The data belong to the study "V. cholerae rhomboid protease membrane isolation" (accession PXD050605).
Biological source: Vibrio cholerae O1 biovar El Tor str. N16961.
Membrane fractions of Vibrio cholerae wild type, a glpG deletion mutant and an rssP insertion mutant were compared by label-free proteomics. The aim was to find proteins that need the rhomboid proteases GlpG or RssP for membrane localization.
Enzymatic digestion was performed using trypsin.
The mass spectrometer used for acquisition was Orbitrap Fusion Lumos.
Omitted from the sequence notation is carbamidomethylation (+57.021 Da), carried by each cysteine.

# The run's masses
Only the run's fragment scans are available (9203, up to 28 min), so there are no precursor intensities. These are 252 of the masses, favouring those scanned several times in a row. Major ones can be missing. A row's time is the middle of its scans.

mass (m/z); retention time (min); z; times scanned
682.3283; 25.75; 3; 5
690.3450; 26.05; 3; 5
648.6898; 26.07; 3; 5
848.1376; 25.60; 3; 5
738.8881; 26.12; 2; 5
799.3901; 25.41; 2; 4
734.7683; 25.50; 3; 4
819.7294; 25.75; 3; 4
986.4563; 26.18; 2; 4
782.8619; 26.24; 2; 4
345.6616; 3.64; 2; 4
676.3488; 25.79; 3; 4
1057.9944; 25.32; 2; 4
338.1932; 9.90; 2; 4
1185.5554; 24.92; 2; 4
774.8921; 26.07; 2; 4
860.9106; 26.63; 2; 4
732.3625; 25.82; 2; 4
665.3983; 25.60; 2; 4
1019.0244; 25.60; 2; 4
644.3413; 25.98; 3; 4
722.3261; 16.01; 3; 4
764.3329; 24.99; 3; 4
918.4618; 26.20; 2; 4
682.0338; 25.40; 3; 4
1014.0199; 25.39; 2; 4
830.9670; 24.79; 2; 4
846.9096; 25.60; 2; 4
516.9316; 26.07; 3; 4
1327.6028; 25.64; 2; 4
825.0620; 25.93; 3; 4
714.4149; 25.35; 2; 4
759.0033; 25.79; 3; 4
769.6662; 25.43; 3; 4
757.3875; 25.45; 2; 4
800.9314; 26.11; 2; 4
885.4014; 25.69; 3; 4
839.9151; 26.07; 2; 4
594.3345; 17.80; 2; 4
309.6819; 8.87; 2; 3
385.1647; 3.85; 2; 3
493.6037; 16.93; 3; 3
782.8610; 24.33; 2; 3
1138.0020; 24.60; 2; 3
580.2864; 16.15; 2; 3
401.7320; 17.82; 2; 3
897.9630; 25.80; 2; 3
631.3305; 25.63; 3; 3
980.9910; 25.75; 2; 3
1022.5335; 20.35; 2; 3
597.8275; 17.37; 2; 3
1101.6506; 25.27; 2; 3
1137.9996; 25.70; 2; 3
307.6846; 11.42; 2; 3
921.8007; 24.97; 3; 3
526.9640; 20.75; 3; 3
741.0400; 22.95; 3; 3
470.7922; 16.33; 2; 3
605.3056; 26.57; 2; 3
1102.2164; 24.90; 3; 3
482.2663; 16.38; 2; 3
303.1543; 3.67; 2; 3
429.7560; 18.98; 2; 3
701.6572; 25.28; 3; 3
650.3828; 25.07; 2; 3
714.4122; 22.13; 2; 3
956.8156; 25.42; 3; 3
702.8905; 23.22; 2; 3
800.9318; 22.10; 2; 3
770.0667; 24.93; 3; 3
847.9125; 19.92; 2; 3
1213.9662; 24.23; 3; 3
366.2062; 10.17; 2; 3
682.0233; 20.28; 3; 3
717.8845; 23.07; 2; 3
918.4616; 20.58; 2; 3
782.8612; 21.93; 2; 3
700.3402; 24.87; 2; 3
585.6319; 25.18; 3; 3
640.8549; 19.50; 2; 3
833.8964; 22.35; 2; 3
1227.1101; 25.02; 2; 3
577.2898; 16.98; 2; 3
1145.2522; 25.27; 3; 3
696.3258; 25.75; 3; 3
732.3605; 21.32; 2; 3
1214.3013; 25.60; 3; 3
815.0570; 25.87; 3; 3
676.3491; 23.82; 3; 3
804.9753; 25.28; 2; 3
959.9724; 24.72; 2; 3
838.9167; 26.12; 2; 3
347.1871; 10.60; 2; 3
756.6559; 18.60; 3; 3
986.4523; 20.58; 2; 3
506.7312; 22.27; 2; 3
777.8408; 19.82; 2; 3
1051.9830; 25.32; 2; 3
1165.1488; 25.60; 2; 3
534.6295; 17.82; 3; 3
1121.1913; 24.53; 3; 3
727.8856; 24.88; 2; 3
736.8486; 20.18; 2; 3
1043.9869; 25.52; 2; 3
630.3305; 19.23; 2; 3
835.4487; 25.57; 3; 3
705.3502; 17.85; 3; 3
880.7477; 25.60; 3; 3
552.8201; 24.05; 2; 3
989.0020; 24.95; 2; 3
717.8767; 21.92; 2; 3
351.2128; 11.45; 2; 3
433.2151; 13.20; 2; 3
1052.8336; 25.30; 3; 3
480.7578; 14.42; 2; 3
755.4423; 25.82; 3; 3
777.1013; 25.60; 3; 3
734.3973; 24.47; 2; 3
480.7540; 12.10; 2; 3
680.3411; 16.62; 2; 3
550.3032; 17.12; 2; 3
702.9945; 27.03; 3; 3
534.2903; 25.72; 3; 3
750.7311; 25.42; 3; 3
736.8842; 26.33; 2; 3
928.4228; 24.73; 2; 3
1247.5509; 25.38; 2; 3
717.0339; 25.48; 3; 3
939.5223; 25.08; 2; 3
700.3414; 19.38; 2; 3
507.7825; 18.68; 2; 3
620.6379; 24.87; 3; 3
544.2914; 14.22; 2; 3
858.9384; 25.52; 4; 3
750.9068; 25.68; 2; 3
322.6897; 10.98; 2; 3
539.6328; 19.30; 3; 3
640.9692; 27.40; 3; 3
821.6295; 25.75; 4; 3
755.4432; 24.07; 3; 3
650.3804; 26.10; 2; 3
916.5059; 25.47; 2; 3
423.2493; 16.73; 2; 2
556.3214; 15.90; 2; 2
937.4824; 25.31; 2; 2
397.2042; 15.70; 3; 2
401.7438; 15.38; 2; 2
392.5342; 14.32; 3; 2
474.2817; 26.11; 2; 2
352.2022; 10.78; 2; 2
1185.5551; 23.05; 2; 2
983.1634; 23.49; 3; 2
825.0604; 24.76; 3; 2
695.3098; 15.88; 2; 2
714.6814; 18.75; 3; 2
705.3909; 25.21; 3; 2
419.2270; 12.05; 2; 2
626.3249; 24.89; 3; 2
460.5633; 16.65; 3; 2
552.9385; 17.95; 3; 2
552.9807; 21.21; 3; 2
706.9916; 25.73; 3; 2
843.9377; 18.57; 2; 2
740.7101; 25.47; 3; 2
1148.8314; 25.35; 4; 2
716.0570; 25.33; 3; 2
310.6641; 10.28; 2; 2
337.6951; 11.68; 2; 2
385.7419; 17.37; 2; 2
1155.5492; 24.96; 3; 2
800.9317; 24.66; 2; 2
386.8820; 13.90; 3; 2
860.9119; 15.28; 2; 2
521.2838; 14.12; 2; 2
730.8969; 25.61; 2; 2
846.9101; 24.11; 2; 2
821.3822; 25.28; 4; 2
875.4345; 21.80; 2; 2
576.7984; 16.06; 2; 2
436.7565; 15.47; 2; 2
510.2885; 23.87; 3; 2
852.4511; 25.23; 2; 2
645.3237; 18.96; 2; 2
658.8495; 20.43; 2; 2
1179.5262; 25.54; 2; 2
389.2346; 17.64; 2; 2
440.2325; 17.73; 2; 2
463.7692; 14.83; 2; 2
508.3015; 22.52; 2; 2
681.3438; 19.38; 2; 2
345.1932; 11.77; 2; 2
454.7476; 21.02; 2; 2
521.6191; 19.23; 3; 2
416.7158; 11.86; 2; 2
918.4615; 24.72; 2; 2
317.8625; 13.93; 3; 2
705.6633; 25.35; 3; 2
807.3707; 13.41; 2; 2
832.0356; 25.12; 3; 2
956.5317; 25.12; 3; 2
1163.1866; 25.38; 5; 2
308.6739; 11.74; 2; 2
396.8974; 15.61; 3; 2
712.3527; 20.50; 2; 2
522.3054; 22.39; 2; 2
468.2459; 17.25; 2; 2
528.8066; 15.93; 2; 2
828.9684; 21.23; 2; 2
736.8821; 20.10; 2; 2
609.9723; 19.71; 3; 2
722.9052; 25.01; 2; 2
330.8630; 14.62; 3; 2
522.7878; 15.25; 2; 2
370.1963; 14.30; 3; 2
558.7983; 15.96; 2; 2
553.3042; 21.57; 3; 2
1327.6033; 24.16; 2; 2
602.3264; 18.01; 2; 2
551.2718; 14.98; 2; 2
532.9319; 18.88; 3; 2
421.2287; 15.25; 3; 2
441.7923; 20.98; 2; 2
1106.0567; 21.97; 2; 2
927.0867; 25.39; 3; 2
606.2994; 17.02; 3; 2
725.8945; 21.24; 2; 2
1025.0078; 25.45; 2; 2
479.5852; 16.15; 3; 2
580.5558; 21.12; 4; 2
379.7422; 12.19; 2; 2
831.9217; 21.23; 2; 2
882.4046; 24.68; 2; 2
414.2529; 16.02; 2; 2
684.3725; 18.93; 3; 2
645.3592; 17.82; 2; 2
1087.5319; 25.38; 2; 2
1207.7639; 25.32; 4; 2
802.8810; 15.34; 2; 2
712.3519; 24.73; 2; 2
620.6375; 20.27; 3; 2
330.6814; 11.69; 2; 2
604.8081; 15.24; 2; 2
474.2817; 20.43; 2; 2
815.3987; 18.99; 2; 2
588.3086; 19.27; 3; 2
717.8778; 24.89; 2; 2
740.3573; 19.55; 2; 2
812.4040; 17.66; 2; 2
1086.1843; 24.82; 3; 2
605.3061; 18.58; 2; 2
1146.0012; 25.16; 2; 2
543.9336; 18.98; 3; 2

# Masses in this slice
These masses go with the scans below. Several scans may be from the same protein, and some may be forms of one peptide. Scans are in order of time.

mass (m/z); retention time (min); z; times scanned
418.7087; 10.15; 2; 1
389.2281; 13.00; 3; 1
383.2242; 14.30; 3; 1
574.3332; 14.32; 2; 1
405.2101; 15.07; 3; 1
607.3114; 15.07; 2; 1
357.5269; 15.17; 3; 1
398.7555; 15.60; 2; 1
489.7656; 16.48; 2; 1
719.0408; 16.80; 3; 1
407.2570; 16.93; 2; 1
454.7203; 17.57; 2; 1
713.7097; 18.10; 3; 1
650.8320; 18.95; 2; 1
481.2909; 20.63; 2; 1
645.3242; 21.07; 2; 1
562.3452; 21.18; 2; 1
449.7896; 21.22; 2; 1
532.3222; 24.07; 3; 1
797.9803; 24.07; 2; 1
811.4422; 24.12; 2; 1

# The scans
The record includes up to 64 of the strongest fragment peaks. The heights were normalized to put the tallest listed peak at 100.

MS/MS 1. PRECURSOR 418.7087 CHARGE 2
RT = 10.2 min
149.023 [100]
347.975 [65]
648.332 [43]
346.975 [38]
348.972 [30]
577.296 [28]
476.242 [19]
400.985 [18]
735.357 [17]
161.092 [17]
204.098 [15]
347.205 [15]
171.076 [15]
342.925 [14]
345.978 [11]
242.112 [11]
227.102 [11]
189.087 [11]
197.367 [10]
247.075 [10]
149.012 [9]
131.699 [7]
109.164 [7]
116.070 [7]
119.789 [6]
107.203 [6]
Candidate: TSATEATR - 99%
Assignments:
648.332: y6
577.296: y5
476.242: y4
735.357: y7
161.092: a2
347.205: y3
171.076: b2-H2O
242.112: b3-H2O
189.087: b2

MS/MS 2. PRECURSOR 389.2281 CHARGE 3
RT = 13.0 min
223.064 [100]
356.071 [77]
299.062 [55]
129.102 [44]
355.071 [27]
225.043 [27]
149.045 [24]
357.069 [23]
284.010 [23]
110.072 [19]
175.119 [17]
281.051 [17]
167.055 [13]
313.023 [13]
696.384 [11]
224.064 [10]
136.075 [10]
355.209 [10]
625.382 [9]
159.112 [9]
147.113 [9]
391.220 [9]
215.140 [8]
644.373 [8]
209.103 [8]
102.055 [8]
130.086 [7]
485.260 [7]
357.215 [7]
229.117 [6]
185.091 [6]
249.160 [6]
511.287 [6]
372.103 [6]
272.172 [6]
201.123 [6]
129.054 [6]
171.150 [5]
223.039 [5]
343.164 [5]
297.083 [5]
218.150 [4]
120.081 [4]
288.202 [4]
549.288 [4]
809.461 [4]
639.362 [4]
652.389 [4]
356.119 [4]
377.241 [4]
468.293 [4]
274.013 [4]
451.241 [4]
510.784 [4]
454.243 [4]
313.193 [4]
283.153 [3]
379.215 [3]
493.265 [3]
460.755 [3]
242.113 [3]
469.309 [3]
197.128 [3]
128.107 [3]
Candidate: KVELGGNLHAK - 90%
Assignments:
129.102: y1-H2O
110.072: immonium H
696.384: y7
355.209: y3
147.113: y1
102.055: immonium E
130.086: y1-NH3
357.215: b3
201.123: y2-NH3
218.150: y2
809.461: y8
639.362: y6
468.293: y4
510.784: y10-NH3²⁺
283.153: y5-NH3²⁺
460.755: y9-H2O²⁺

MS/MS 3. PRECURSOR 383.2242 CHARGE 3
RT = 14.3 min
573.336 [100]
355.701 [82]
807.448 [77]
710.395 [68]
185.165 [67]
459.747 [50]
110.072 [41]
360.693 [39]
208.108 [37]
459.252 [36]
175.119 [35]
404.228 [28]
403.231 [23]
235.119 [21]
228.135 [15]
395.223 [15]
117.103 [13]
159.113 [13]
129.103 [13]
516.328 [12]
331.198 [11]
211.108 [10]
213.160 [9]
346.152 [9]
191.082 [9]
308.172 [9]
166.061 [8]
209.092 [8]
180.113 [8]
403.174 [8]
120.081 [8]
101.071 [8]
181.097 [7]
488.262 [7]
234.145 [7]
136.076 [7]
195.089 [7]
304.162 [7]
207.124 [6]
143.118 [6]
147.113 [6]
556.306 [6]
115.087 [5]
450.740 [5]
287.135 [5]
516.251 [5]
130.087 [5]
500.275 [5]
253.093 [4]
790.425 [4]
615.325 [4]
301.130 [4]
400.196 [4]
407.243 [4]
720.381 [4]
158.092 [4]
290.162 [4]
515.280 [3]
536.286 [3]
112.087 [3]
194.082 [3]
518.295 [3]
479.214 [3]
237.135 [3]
Candidate: LVQPHGIVER - 99%
Assignments:
573.336: y5
355.701: y6²⁺
807.448: y7
710.395: y6
185.165: a2
459.747: y8-NH3²⁺
110.072: immonium H
459.252: y8-H2O²⁺
175.119: y1
404.228: y7²⁺
403.231: y3
235.119: internal PH
228.135: internal VQ
395.223: y7-H2O²⁺
213.160: b2
308.172: internal HGI
101.071: immonium Q
195.089: internal HG
304.162: y2
207.124: internal PH-CO
556.306: y5-NH3
287.135: y2-NH3
790.425: y7-NH3
615.325: b6-NH3
407.243: internal HGIV
158.092: y1-NH3
112.087: immonium R-NH3

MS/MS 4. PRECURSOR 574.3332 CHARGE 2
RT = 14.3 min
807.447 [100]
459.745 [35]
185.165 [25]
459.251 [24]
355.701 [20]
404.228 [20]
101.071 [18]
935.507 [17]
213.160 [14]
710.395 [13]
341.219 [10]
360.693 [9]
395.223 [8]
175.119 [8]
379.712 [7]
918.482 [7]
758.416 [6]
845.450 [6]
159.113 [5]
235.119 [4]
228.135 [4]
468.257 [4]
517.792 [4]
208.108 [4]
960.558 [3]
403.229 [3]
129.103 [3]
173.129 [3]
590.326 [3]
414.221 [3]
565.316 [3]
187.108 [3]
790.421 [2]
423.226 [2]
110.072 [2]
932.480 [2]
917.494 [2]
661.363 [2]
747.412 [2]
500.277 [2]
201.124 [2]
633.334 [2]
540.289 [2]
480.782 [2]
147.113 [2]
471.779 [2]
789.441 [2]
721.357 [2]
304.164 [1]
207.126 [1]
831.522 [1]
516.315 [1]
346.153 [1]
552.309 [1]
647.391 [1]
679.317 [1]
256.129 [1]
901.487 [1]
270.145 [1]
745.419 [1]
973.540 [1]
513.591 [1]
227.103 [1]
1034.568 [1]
Same neutral mass as scan 3, in a different charge state and at about the same time. Shared peaks include scan 3's b2, y1, y2, y3, y6, y6²⁺, y7 and y7²⁺.
Candidate: LVQPHGIVER - 99%
Assignments:
807.447: y7
459.745: y8-NH3²⁺
185.165: a2
459.251: y8-H2O²⁺
355.701: y6²⁺
404.228: y7²⁺
101.071: immonium Q
935.507: y8
213.160: b2
710.395: y6
341.219: b3
395.223: y7-H2O²⁺
175.119: y1
918.482: y8-NH3
235.119: internal PH
228.135: internal VQ
468.257: y8²⁺
517.792: y9²⁺
403.229: y3
790.421: y7-NH3
110.072: immonium H
917.494: y8-H2O
633.334: internal PHGIVE
789.441: y7-H2O
304.164: y2
207.126: internal PH-CO
516.315: y4
973.540: b9
1034.568: y9

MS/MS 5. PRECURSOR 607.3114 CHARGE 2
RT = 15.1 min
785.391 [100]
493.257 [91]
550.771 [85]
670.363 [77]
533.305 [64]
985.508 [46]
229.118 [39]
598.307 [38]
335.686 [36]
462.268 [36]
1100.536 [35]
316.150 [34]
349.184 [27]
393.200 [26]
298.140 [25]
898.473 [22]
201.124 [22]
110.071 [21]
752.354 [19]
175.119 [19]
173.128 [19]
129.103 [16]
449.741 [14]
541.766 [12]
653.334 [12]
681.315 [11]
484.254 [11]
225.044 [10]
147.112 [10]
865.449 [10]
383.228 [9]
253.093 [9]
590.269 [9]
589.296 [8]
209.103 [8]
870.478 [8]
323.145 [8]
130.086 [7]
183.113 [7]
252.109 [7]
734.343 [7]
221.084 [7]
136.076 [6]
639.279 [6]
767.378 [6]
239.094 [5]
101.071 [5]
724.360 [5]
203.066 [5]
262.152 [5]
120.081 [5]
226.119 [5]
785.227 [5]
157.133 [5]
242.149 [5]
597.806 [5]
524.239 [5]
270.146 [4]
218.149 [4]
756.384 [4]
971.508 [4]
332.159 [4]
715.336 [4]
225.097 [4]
Candidate: IDSIDHAISSR - 99%
Assignments:
785.391: y7
493.257: y9²⁺
550.771: y10²⁺
670.363: y6
533.305: y5
985.508: y9
229.118: b2
598.307: p-H2O²⁺
335.686: y6²⁺
462.268: y4
1100.536: y10
316.150: b3
349.184: y3
393.200: y7²⁺
298.140: b3-H2O
898.473: y8
201.124: a2
110.071: immonium H
752.354: b7
175.119: y1
449.741: y8²⁺
541.766: y10-H2O²⁺
653.334: y6-NH3
681.315: b6
484.254: y9-H2O²⁺
865.449: b8
253.093: internal DH
209.103: internal HA
734.343: b7-H2O
767.378: y7-H2O
724.360: a7
203.066: internal DS
262.152: y2
332.159: y3-NH3
225.097: internal DH-CO

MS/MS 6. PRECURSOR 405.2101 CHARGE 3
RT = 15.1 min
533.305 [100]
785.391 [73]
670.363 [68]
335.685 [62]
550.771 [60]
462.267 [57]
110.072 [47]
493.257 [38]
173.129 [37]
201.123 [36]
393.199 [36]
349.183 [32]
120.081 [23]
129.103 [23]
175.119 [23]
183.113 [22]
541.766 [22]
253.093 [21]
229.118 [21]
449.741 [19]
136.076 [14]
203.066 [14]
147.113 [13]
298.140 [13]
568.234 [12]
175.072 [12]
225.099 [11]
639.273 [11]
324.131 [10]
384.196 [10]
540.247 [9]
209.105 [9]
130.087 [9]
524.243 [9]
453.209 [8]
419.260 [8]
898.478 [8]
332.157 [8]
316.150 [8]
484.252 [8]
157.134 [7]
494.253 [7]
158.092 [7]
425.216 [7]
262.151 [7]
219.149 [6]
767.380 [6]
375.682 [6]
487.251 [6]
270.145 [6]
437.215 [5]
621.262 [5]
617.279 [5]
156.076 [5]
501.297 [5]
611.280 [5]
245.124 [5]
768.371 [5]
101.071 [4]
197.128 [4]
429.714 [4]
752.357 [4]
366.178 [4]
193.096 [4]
Same neutral mass as scan 5, in a different charge state and at about the same time. The peaks in common include that scan's y6, y6²⁺, y7, y7²⁺, y8, y8²⁺, y9²⁺ and y10²⁺.
Candidate: IDSIDHAISSR - 99%
Assignments:
533.305: y5
785.391: y7
670.363: y6
335.685: y6²⁺
550.771: y10²⁺
462.267: y4
110.072: immonium H
493.257: y9²⁺
201.123: a2
393.199: y7²⁺
349.183: y3
175.119: y1
541.766: y10-H2O²⁺
253.093: internal DH
229.118: b2
449.741: y8²⁺
203.066: internal DS
298.140: b3-H2O
175.072: internal SS
225.099: internal DH-CO
324.131: internal DHA
384.196: y7-H2O²⁺
209.105: internal HA
453.209: internal SIDH
898.478: y8
332.157: y3-NH3
316.150: b3
484.252: y9-H2O²⁺
158.092: y1-NH3
262.151: y2
767.380: y7-H2O
437.215: internal IDHA
245.124: y2-NH3
768.371: y7-NH3
752.357: b7
366.178: internal IDH

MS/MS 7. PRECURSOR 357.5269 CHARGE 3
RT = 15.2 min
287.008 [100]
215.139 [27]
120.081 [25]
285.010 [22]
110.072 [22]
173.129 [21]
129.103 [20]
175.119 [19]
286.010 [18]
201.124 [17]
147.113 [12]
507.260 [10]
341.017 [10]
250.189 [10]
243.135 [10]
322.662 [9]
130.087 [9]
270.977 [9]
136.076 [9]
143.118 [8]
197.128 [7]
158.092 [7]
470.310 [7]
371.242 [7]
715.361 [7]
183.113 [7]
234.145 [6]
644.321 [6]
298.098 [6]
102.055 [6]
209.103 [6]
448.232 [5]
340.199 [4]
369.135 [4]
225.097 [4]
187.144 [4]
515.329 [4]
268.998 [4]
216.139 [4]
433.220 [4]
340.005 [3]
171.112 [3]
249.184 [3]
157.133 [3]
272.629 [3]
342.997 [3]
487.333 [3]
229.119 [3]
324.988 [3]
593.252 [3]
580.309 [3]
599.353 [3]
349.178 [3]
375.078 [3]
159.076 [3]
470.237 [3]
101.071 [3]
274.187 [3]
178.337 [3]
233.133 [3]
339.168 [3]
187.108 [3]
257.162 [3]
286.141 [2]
Candidate: IELAHCLSK - 99%
Assignments:
215.139: a2
110.072: immonium H
129.103: y1-H2O
147.113: y1
507.260: y4
243.135: b2
322.662: y5²⁺
130.087: y1-NH3
715.361: y6
234.145: y2
644.321: y5
102.055: immonium E
369.135: internal AHC
349.178: y6-H2O²⁺
470.237: y8-H2O²⁺

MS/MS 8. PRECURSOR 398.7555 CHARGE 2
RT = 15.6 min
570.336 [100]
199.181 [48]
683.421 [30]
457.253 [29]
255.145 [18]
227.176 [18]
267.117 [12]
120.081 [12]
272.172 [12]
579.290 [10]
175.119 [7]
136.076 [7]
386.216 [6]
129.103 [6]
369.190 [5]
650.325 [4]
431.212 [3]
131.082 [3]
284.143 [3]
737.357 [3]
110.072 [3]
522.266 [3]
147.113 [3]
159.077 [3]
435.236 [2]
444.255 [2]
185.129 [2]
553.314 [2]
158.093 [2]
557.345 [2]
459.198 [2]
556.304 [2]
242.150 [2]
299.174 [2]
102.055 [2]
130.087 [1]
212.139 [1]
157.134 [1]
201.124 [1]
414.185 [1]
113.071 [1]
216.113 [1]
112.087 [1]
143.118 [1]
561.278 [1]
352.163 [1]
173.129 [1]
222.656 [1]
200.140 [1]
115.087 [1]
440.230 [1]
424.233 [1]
Candidate: ILLANPR - 50%; or LLLANPR - 50%
The I/L forms fit the peaks equally well.
Assignments for the leading candidate:
570.336: y5
199.181: a2
683.421: y6
457.253: y4
255.145: y2-NH3
227.176: b2
272.172: y2
175.119: y1
386.216: y3
369.190: y3-NH3
185.129: internal LA
553.314: y5-NH3
158.093: y1-NH3
299.174: internal LAN
157.134: internal LA-CO
112.087: immonium R-NH3
440.230: y4-NH3

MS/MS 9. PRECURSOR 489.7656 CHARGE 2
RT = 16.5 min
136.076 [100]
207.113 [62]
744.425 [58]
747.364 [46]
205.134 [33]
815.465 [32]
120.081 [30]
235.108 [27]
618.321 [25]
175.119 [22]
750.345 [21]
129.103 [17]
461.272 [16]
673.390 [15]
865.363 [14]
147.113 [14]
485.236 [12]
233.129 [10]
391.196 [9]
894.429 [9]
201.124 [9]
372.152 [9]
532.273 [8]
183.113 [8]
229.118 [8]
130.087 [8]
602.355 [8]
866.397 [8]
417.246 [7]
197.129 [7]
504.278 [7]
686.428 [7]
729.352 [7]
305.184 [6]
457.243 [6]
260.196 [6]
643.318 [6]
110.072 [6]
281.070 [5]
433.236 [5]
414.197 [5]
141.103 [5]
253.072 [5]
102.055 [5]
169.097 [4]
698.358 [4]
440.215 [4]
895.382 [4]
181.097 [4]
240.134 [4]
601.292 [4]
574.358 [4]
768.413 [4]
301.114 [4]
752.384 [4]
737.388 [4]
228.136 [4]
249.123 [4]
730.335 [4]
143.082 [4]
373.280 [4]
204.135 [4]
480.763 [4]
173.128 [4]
Candidate: YAAANDLIK - 99%
Assignments:
136.076: immonium Y
207.113: a2
744.425: y7
815.465: y8
235.108: b2
129.103: y1-H2O
673.390: y6
147.113: y1
201.124: internal DL-CO
372.152: internal AAND
229.118: internal DL
130.087: y1-NH3
602.355: y5
260.196: y2
414.197: internal ANDL
301.114: internal AND
143.082: internal AA
373.280: y3
480.763: p-H2O²⁺

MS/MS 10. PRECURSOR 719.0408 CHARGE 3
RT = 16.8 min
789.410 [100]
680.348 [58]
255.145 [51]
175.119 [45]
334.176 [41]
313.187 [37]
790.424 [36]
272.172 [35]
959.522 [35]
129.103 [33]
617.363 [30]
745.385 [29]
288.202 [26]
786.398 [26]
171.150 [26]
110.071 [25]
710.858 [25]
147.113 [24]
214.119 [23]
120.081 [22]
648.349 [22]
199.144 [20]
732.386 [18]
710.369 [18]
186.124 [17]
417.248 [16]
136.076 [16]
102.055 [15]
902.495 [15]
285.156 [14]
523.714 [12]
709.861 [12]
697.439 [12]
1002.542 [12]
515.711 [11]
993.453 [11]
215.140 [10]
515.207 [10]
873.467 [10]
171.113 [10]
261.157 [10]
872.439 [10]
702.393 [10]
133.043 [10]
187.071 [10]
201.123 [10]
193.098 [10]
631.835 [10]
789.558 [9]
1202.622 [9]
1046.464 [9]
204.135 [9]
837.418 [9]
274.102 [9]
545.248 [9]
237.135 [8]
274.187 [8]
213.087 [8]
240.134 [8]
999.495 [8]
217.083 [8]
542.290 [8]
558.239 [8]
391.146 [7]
Candidate: VVNVATPDPEM(ox)IKPTNTAGGK - 99%
Assignments:
680.348: y13²⁺
313.187: b3
129.103: y1-H2O
745.385: y8
786.398: y15²⁺
171.150: a2
147.113: y1
648.349: y13-CH4SO²⁺
199.144: b2
186.124: y2-H2O
102.055: immonium E
285.156: internal NVA
873.467: y9
261.157: y3
872.439: y17²⁺
631.835: y12²⁺
204.135: y2

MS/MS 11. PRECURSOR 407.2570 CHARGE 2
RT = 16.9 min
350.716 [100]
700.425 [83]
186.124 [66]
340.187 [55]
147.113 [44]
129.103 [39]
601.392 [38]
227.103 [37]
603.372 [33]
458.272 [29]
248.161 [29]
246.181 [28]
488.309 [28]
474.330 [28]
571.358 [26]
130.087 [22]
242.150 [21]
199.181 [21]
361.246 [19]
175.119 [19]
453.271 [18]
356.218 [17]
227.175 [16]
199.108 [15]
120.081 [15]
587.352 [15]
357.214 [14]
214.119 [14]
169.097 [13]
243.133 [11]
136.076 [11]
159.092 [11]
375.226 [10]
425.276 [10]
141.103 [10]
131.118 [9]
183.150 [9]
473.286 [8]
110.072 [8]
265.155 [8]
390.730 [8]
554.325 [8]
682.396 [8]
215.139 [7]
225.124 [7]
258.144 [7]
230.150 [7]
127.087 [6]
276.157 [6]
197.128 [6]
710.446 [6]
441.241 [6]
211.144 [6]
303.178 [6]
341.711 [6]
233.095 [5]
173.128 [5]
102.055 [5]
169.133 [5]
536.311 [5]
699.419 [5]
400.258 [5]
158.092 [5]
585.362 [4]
Candidate: IPEIITK - 99%
Assignments:
350.716: y6²⁺
700.425: y6
340.187: b3
147.113: y1
129.103: y1-H2O
227.103: internal PE
603.372: y5
248.161: y2
474.330: y4
130.087: y1-NH3
199.181: internal II-CO
361.246: y3
453.271: b4
356.218: internal EII
227.175: internal II
199.108: internal PE-CO
243.133: internal EI
425.276: a4
183.150: a2
215.139: internal IT
225.124: internal EI-H2O
230.150: y2-H2O
197.128: internal IT-H2O
211.144: b2
341.711: y6-H2O²⁺
102.055: immonium E
585.362: y5-H2O

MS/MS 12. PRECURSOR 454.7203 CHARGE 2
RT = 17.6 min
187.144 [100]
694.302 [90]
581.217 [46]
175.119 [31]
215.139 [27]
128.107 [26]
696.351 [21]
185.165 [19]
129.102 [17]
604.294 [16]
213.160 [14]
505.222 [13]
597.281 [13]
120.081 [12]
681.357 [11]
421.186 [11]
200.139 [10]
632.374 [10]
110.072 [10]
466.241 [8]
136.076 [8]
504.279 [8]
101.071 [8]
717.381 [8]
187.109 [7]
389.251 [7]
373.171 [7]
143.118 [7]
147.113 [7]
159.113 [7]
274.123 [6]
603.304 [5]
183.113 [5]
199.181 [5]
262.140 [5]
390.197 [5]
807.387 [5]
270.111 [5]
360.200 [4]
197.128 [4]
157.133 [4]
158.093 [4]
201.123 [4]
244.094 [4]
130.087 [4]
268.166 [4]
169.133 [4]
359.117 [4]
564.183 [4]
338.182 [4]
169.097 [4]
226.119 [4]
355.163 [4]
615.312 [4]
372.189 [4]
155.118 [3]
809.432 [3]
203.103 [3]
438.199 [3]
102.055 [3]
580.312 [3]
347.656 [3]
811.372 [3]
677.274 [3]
Candidate: TLLCMDR - 99%
Assignments:
187.144: a2
694.302: y5
581.217: y4
175.119: y1
215.139: b2
421.186: y3
274.123: internal LC
807.387: y6
197.128: b2-H2O
158.093: y1-NH3
347.656: y5²⁺
677.274: y5-NH3
Looks chimeric with: VLVMYAGR (2+, m/z 454.75): b2 213.160, y4 466.241, y5 597.281, y6 696.351, y7 809.432

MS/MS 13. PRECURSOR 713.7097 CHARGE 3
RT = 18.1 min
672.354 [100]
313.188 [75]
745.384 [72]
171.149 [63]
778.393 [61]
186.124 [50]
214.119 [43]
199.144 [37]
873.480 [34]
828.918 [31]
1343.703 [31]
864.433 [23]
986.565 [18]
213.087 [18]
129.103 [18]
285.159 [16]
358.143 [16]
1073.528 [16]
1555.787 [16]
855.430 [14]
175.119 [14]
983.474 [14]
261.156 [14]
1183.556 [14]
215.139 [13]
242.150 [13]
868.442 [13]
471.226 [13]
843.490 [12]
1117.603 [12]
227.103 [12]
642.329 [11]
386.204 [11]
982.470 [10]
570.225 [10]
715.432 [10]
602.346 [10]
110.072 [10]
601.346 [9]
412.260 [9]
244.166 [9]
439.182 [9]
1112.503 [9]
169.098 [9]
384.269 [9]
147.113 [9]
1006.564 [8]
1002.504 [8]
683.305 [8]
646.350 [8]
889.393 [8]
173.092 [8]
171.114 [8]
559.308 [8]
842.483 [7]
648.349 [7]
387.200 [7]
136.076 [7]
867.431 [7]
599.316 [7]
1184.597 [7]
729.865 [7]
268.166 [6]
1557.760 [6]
Compared with scan 10, the neutral mass is about 15.99 Da lighter. Recurring here: scan 10's b2, b3, y1, y3, y8 and y9. Moved by the same mass, divided by the ion's charge: that scan's y13²⁺ to 672.354, y15²⁺ to 778.393, y17²⁺ to 864.433.
Candidate: VVNVATPDPEMIKPTNTAGGK - 99%
Assignments:
672.354: y13²⁺
313.188: b3
745.384: y8
171.149: a2
778.393: y15²⁺
186.124: y2-H2O
214.119: internal VN
199.144: b2
873.480: y9
828.918: y16²⁺
1343.703: y13
864.433: y17²⁺
986.565: y10
213.087: internal PD
129.103: y1-H2O
285.159: internal NVA
358.143: internal PEM
1555.787: y15
855.430: y17-H2O²⁺
261.156: y3
471.226: internal PEMI
1117.603: y11
227.103: internal PE
386.204: internal NVAT
570.225: internal PDPEM
412.260: b4
439.182: internal PDPE
147.113: y1
683.305: internal PDPEMI
173.092: internal AT
171.114: internal VA
559.308: y11²⁺
729.865: y14²⁺

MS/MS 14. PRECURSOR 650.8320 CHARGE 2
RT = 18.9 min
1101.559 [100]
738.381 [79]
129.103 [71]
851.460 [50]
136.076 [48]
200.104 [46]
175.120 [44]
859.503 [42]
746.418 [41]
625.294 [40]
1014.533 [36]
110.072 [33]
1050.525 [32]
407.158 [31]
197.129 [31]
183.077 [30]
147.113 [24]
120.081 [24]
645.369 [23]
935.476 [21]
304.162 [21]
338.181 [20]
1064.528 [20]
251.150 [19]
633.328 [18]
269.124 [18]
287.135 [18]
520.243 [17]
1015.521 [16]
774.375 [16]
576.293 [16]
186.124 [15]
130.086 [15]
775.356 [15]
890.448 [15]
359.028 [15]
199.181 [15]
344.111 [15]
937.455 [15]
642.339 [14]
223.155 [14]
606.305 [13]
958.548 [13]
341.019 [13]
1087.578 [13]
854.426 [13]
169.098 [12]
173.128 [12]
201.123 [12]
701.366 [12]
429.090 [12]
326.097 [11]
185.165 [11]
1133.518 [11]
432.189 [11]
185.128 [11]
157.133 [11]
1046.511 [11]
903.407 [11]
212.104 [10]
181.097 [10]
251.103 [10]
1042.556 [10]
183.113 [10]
Candidate: AQSYIISAEYR - 99%
Assignments:
1101.559: y9
738.381: y6
851.460: y7
136.076: immonium Y
200.104: b2
175.120: y1
625.294: y5
1014.533: y8
183.077: b2-NH3
338.181: y2
269.124: b3-H2O
287.135: b3
606.305: y10-H2O²⁺
432.189: b4-H2O

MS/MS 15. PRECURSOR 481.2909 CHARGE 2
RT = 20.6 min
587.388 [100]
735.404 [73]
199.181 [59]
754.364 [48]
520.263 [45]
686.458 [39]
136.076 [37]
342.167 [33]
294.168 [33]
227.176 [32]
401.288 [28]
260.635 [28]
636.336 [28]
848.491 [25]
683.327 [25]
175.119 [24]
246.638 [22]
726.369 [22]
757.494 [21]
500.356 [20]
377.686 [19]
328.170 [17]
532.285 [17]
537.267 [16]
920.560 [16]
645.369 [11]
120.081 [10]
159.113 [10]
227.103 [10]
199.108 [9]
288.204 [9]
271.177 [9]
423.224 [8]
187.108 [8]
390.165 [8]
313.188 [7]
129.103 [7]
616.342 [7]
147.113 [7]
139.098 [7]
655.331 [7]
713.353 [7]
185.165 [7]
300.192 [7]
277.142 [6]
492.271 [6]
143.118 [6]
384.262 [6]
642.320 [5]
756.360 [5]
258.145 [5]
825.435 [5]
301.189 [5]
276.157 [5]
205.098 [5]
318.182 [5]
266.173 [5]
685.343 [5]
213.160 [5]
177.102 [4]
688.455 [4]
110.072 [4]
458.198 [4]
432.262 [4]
Candidate: ILVVNFEK - 99%
Assignments:
735.404: y6
199.181: a2
227.176: b2
636.336: y5
848.491: y7
537.267: y4
120.081: immonium F
423.224: y3
313.188: internal VVN
129.103: y1-H2O
147.113: y1
258.145: y2-H2O
276.157: y2
Looks chimeric with: RHPEYAVSVLLR (3+, m/z 480.61): y1 175.119, y2 288.204, b2 294.168, y3 401.288, y4 500.356, b4 520.263, y5 587.388, b5 683.327, y6 686.458, b6 754.364, y7 757.494, y8 920.560

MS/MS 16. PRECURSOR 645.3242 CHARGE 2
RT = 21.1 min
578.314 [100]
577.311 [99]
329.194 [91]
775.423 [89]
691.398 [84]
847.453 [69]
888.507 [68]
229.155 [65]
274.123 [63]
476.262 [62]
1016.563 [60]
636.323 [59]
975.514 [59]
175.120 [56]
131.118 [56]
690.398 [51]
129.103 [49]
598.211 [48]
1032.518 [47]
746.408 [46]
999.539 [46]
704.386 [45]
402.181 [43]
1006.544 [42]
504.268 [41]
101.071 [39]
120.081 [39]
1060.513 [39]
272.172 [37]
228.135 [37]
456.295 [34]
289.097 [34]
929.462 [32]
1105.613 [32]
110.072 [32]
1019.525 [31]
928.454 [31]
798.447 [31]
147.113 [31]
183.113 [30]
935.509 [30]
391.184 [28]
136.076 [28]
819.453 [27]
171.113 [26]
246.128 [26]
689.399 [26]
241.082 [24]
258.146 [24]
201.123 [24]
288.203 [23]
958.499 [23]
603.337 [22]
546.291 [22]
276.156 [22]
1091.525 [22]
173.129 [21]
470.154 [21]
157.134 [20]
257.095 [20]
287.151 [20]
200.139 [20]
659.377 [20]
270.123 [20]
Candidate: QWQTSIEELR - 90%
Assignments:
847.453: y7
636.323: p-H2O²⁺
975.514: y8
175.120: y1
746.408: y6
101.071: a1
288.203: y2
546.291: y4
287.151: a2
659.377: y5

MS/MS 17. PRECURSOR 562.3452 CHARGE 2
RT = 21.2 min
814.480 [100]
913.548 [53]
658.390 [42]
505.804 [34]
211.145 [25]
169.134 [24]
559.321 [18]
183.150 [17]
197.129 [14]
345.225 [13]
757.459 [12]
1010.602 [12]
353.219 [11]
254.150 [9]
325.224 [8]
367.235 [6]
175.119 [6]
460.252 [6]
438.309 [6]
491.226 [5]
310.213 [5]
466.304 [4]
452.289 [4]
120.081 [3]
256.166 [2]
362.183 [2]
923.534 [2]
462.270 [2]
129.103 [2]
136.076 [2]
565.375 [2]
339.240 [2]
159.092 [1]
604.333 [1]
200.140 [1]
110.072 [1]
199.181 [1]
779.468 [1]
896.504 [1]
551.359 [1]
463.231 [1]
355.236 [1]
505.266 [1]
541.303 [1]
Candidate: LPVGVVVDAVR - 99%
Assignments:
814.480: y8
913.548: y9
658.390: y6
505.804: y10²⁺
211.145: b2
169.134: internal PV-CO
559.321: y5
183.150: a2
197.129: internal PV
345.225: y3
757.459: y7
1010.602: y10
353.219: internal PVGV
254.150: internal PVG
367.235: b4
175.119: y1
460.252: y4
438.309: a5
310.213: b3
466.304: b5
452.289: internal PVGVV
256.166: internal VGV
565.375: b6
339.240: a4
779.468: b8
551.359: internal PVGVVV
355.236: internal VGVV

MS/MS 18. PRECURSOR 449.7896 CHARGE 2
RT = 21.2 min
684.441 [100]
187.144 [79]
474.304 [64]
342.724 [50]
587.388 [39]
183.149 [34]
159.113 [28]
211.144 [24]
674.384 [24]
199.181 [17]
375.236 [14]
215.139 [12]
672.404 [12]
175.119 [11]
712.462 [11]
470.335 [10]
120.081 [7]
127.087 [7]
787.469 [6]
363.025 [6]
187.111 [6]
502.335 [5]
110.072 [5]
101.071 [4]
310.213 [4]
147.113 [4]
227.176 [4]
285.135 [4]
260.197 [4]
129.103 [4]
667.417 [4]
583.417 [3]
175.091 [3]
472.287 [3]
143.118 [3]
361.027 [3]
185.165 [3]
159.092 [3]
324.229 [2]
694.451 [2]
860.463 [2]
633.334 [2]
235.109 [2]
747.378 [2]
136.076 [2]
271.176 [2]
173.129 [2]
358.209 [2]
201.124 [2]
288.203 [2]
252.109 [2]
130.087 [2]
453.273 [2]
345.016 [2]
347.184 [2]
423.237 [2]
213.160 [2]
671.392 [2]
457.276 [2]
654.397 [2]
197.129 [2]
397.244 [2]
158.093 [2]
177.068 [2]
Candidate: TLPLVSLR - 99%
Assignments:
684.441: y6
187.144: a2
474.304: y4
342.724: y6²⁺
587.388: y5
183.149: internal LP-CO
211.144: internal LP
375.236: y3
215.139: b2
175.119: y1
310.213: internal PLV
667.417: y6-NH3
185.165: internal LV-CO
324.229: internal LPL
271.176: y2-NH3
173.129: internal SL-CO
358.209: y3-NH3
201.124: internal SL
288.203: y2
213.160: internal LV
457.276: y4-NH3
197.129: b2-H2O
397.244: internal PLVS
158.093: y1-NH3

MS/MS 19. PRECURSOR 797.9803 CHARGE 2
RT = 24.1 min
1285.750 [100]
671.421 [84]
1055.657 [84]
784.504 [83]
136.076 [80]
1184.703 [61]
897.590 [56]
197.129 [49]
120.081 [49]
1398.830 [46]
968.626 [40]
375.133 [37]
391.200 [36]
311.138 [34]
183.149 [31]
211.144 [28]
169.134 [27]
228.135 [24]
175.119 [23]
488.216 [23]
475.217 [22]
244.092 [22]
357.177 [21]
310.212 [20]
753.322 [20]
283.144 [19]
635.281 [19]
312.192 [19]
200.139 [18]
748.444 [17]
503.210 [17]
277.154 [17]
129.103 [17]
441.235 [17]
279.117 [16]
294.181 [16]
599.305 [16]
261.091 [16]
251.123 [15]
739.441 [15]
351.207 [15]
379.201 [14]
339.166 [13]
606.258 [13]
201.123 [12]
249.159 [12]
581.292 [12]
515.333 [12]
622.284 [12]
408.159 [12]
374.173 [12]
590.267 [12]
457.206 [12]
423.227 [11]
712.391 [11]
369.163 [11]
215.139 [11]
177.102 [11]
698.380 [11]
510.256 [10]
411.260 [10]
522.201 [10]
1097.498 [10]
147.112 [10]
Candidate: VPLTESAILGVINLR - 99%
Assignments:
1285.750: y12
671.421: y6
1055.657: y10
784.504: y7
1184.703: y11
897.590: y8
197.129: b2
1398.830: y13
968.626: y9
183.149: internal PL-CO
211.144: internal PL
169.134: a2
228.135: internal IN
175.119: y1
310.212: b3
312.192: internal PLT
200.139: internal IN-CO
748.444: y14²⁺
441.235: internal PLTE
294.181: internal PLT-H2O
599.305: internal PLTESA
739.441: y14-H2O²⁺
515.333: y4
215.139: internal LT
698.380: b7
411.260: b4

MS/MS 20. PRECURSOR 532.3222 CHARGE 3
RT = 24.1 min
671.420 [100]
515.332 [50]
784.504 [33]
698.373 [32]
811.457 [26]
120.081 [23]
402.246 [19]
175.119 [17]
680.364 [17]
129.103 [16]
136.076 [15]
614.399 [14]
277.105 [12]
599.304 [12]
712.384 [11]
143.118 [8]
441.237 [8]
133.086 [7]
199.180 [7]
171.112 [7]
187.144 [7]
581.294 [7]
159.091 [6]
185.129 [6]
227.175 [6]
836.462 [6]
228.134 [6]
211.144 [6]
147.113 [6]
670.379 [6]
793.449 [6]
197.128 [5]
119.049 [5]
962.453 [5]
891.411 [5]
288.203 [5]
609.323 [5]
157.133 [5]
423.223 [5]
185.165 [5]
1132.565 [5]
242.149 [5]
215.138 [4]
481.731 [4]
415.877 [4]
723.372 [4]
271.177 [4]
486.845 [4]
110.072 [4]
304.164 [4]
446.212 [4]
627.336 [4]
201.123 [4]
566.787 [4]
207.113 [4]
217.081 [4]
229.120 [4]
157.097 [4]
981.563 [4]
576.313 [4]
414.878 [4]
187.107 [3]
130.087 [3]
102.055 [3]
The same neutral mass as scan 19, at another charge and at about the same time. The peaks in common include scan 19's b2, b7, y1, y4, y6 and y7.
Candidate: VPLTESAILGVINLR - 99%
Assignments:
671.420: y6
515.332: y4
784.504: y7
698.373: b7
811.457: b8
402.246: y3
175.119: y1
680.364: b7-H2O
129.103: internal GV-CO
614.399: y5
599.304: internal PLTESA
143.118: internal LG-CO
441.237: internal PLTE
199.180: internal IL-CO
171.112: internal LG
187.144: internal LT-CO
185.129: internal AI
227.175: internal IL
228.134: internal IN
211.144: internal PL
670.379: a7
793.449: b8-H2O
197.128: b2
288.203: y2
609.323: b6-H2O
157.133: internal AI-CO
215.138: internal LT
271.177: y2-NH3
627.336: b6
217.081: internal ES
157.097: internal GV
981.563: b10
102.055: immonium E

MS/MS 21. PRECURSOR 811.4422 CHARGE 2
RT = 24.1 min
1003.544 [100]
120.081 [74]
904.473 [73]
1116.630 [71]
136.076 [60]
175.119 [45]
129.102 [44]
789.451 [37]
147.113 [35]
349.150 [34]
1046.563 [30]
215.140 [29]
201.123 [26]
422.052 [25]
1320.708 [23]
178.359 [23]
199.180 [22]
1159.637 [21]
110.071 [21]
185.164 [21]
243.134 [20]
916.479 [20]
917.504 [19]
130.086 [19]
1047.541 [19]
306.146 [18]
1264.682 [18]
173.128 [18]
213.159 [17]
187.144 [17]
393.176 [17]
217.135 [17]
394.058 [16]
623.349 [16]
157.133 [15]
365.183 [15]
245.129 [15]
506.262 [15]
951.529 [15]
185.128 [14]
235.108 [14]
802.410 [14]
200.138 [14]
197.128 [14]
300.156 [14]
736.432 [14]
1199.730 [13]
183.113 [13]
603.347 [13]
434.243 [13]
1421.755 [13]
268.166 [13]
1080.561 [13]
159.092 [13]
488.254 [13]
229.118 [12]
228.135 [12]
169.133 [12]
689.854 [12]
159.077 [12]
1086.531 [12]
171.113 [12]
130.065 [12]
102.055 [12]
Candidate: ISTGFIVDSVSEVLR - 99%
Assignments:
1003.544: y9
120.081: immonium F
904.473: y8
1116.630: y10
175.119: y1
789.451: y7
201.123: b2
1320.708: y12
306.146: internal TGF
173.128: a2
393.176: internal STGF
623.349: y11-H2O²⁺
506.262: b5
183.113: b2-H2O
603.347: y5
1421.755: y13
488.254: b5-H2O
102.055: immonium E

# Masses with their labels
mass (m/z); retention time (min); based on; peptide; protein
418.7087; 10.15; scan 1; TSATEATR; Chemotaxis protein CheW (Q9KS58)
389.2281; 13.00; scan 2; KVELGGNLHAK; endopeptidase La (Q9KS01)
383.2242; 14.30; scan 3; LVQPHGIVER; endopeptidase La (Q9KS01)
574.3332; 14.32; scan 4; LVQPHGIVER; endopeptidase La (Q9KS01)
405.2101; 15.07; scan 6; IDSIDHAISSR; diguanylate cyclase (A0A395TMR3)
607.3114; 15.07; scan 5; IDSIDHAISSR; diguanylate cyclase (A0A395TMR3)
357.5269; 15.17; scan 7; IELAHCLSK; diguanylate cyclase (A0A395TMR3)
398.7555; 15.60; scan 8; ILLANPR (I or L uncertain); endopeptidase La (Q9KS01)
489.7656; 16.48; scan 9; YAAANDLIK; diguanylate cyclase (A0A395TMR3)
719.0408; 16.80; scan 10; VVNVATPDPEM(ox)IKPTNTAGGK; Chemotaxis protein CheW (Q9KS58)
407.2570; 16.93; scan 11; IPEIITK; Chemotaxis protein CheW (Q9KS58)
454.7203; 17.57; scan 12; TLLCMDR; Chemotaxis protein CheW (Q9KS58)
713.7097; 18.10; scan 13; VVNVATPDPEMIKPTNTAGGK; Chemotaxis protein CheW (Q9KS58)
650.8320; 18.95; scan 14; AQSYIISAEYR; diguanylate cyclase (A0A395TMR3)
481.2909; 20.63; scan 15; ILVVNFEK; Chemotaxis protein CheW (Q9KS58)
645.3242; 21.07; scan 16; QWQTSIEELR; diguanylate cyclase (A0A395TMR3)
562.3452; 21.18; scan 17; LPVGVVVDAVR; Chemotaxis protein CheW (Q9KS58)
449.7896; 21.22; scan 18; TLPLVSLR; Chemotaxis protein CheW (Q9KS58)
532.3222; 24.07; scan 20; VPLTESAILGVINLR; Chemotaxis protein CheW (Q9KS58)
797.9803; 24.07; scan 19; VPLTESAILGVINLR; Chemotaxis protein CheW (Q9KS58)
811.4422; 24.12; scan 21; ISTGFIVDSVSEVLR; Chemotaxis protein CheW (Q9KS58)

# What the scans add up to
- Scans 1, 10, 11, 12, 13, 15, 17, 18, 19, 20 and 21: 9 peptides of Chemotaxis protein CheW (VC_1402, Q9KS58). These scans cover residues 74-88, 106-126, 216-237, 240-247, 276-286 and 441-463 of its 520 residues.
- Scans 2, 3, 4 and 8: 3 peptides of endopeptidase La (VC_1482, Q9KS01). These scans cover residues 175-181, 404-414 and 581-590 of its 598 residues.
- Scans 5, 6, 7, 9, 14 and 16: 5 peptides of diguanylate cyclase (BC353_14480, A0A395TMR3). These scans cover residues 42-52, 57-66, 148-158, 178-186 and 246-254 of its 526 residues.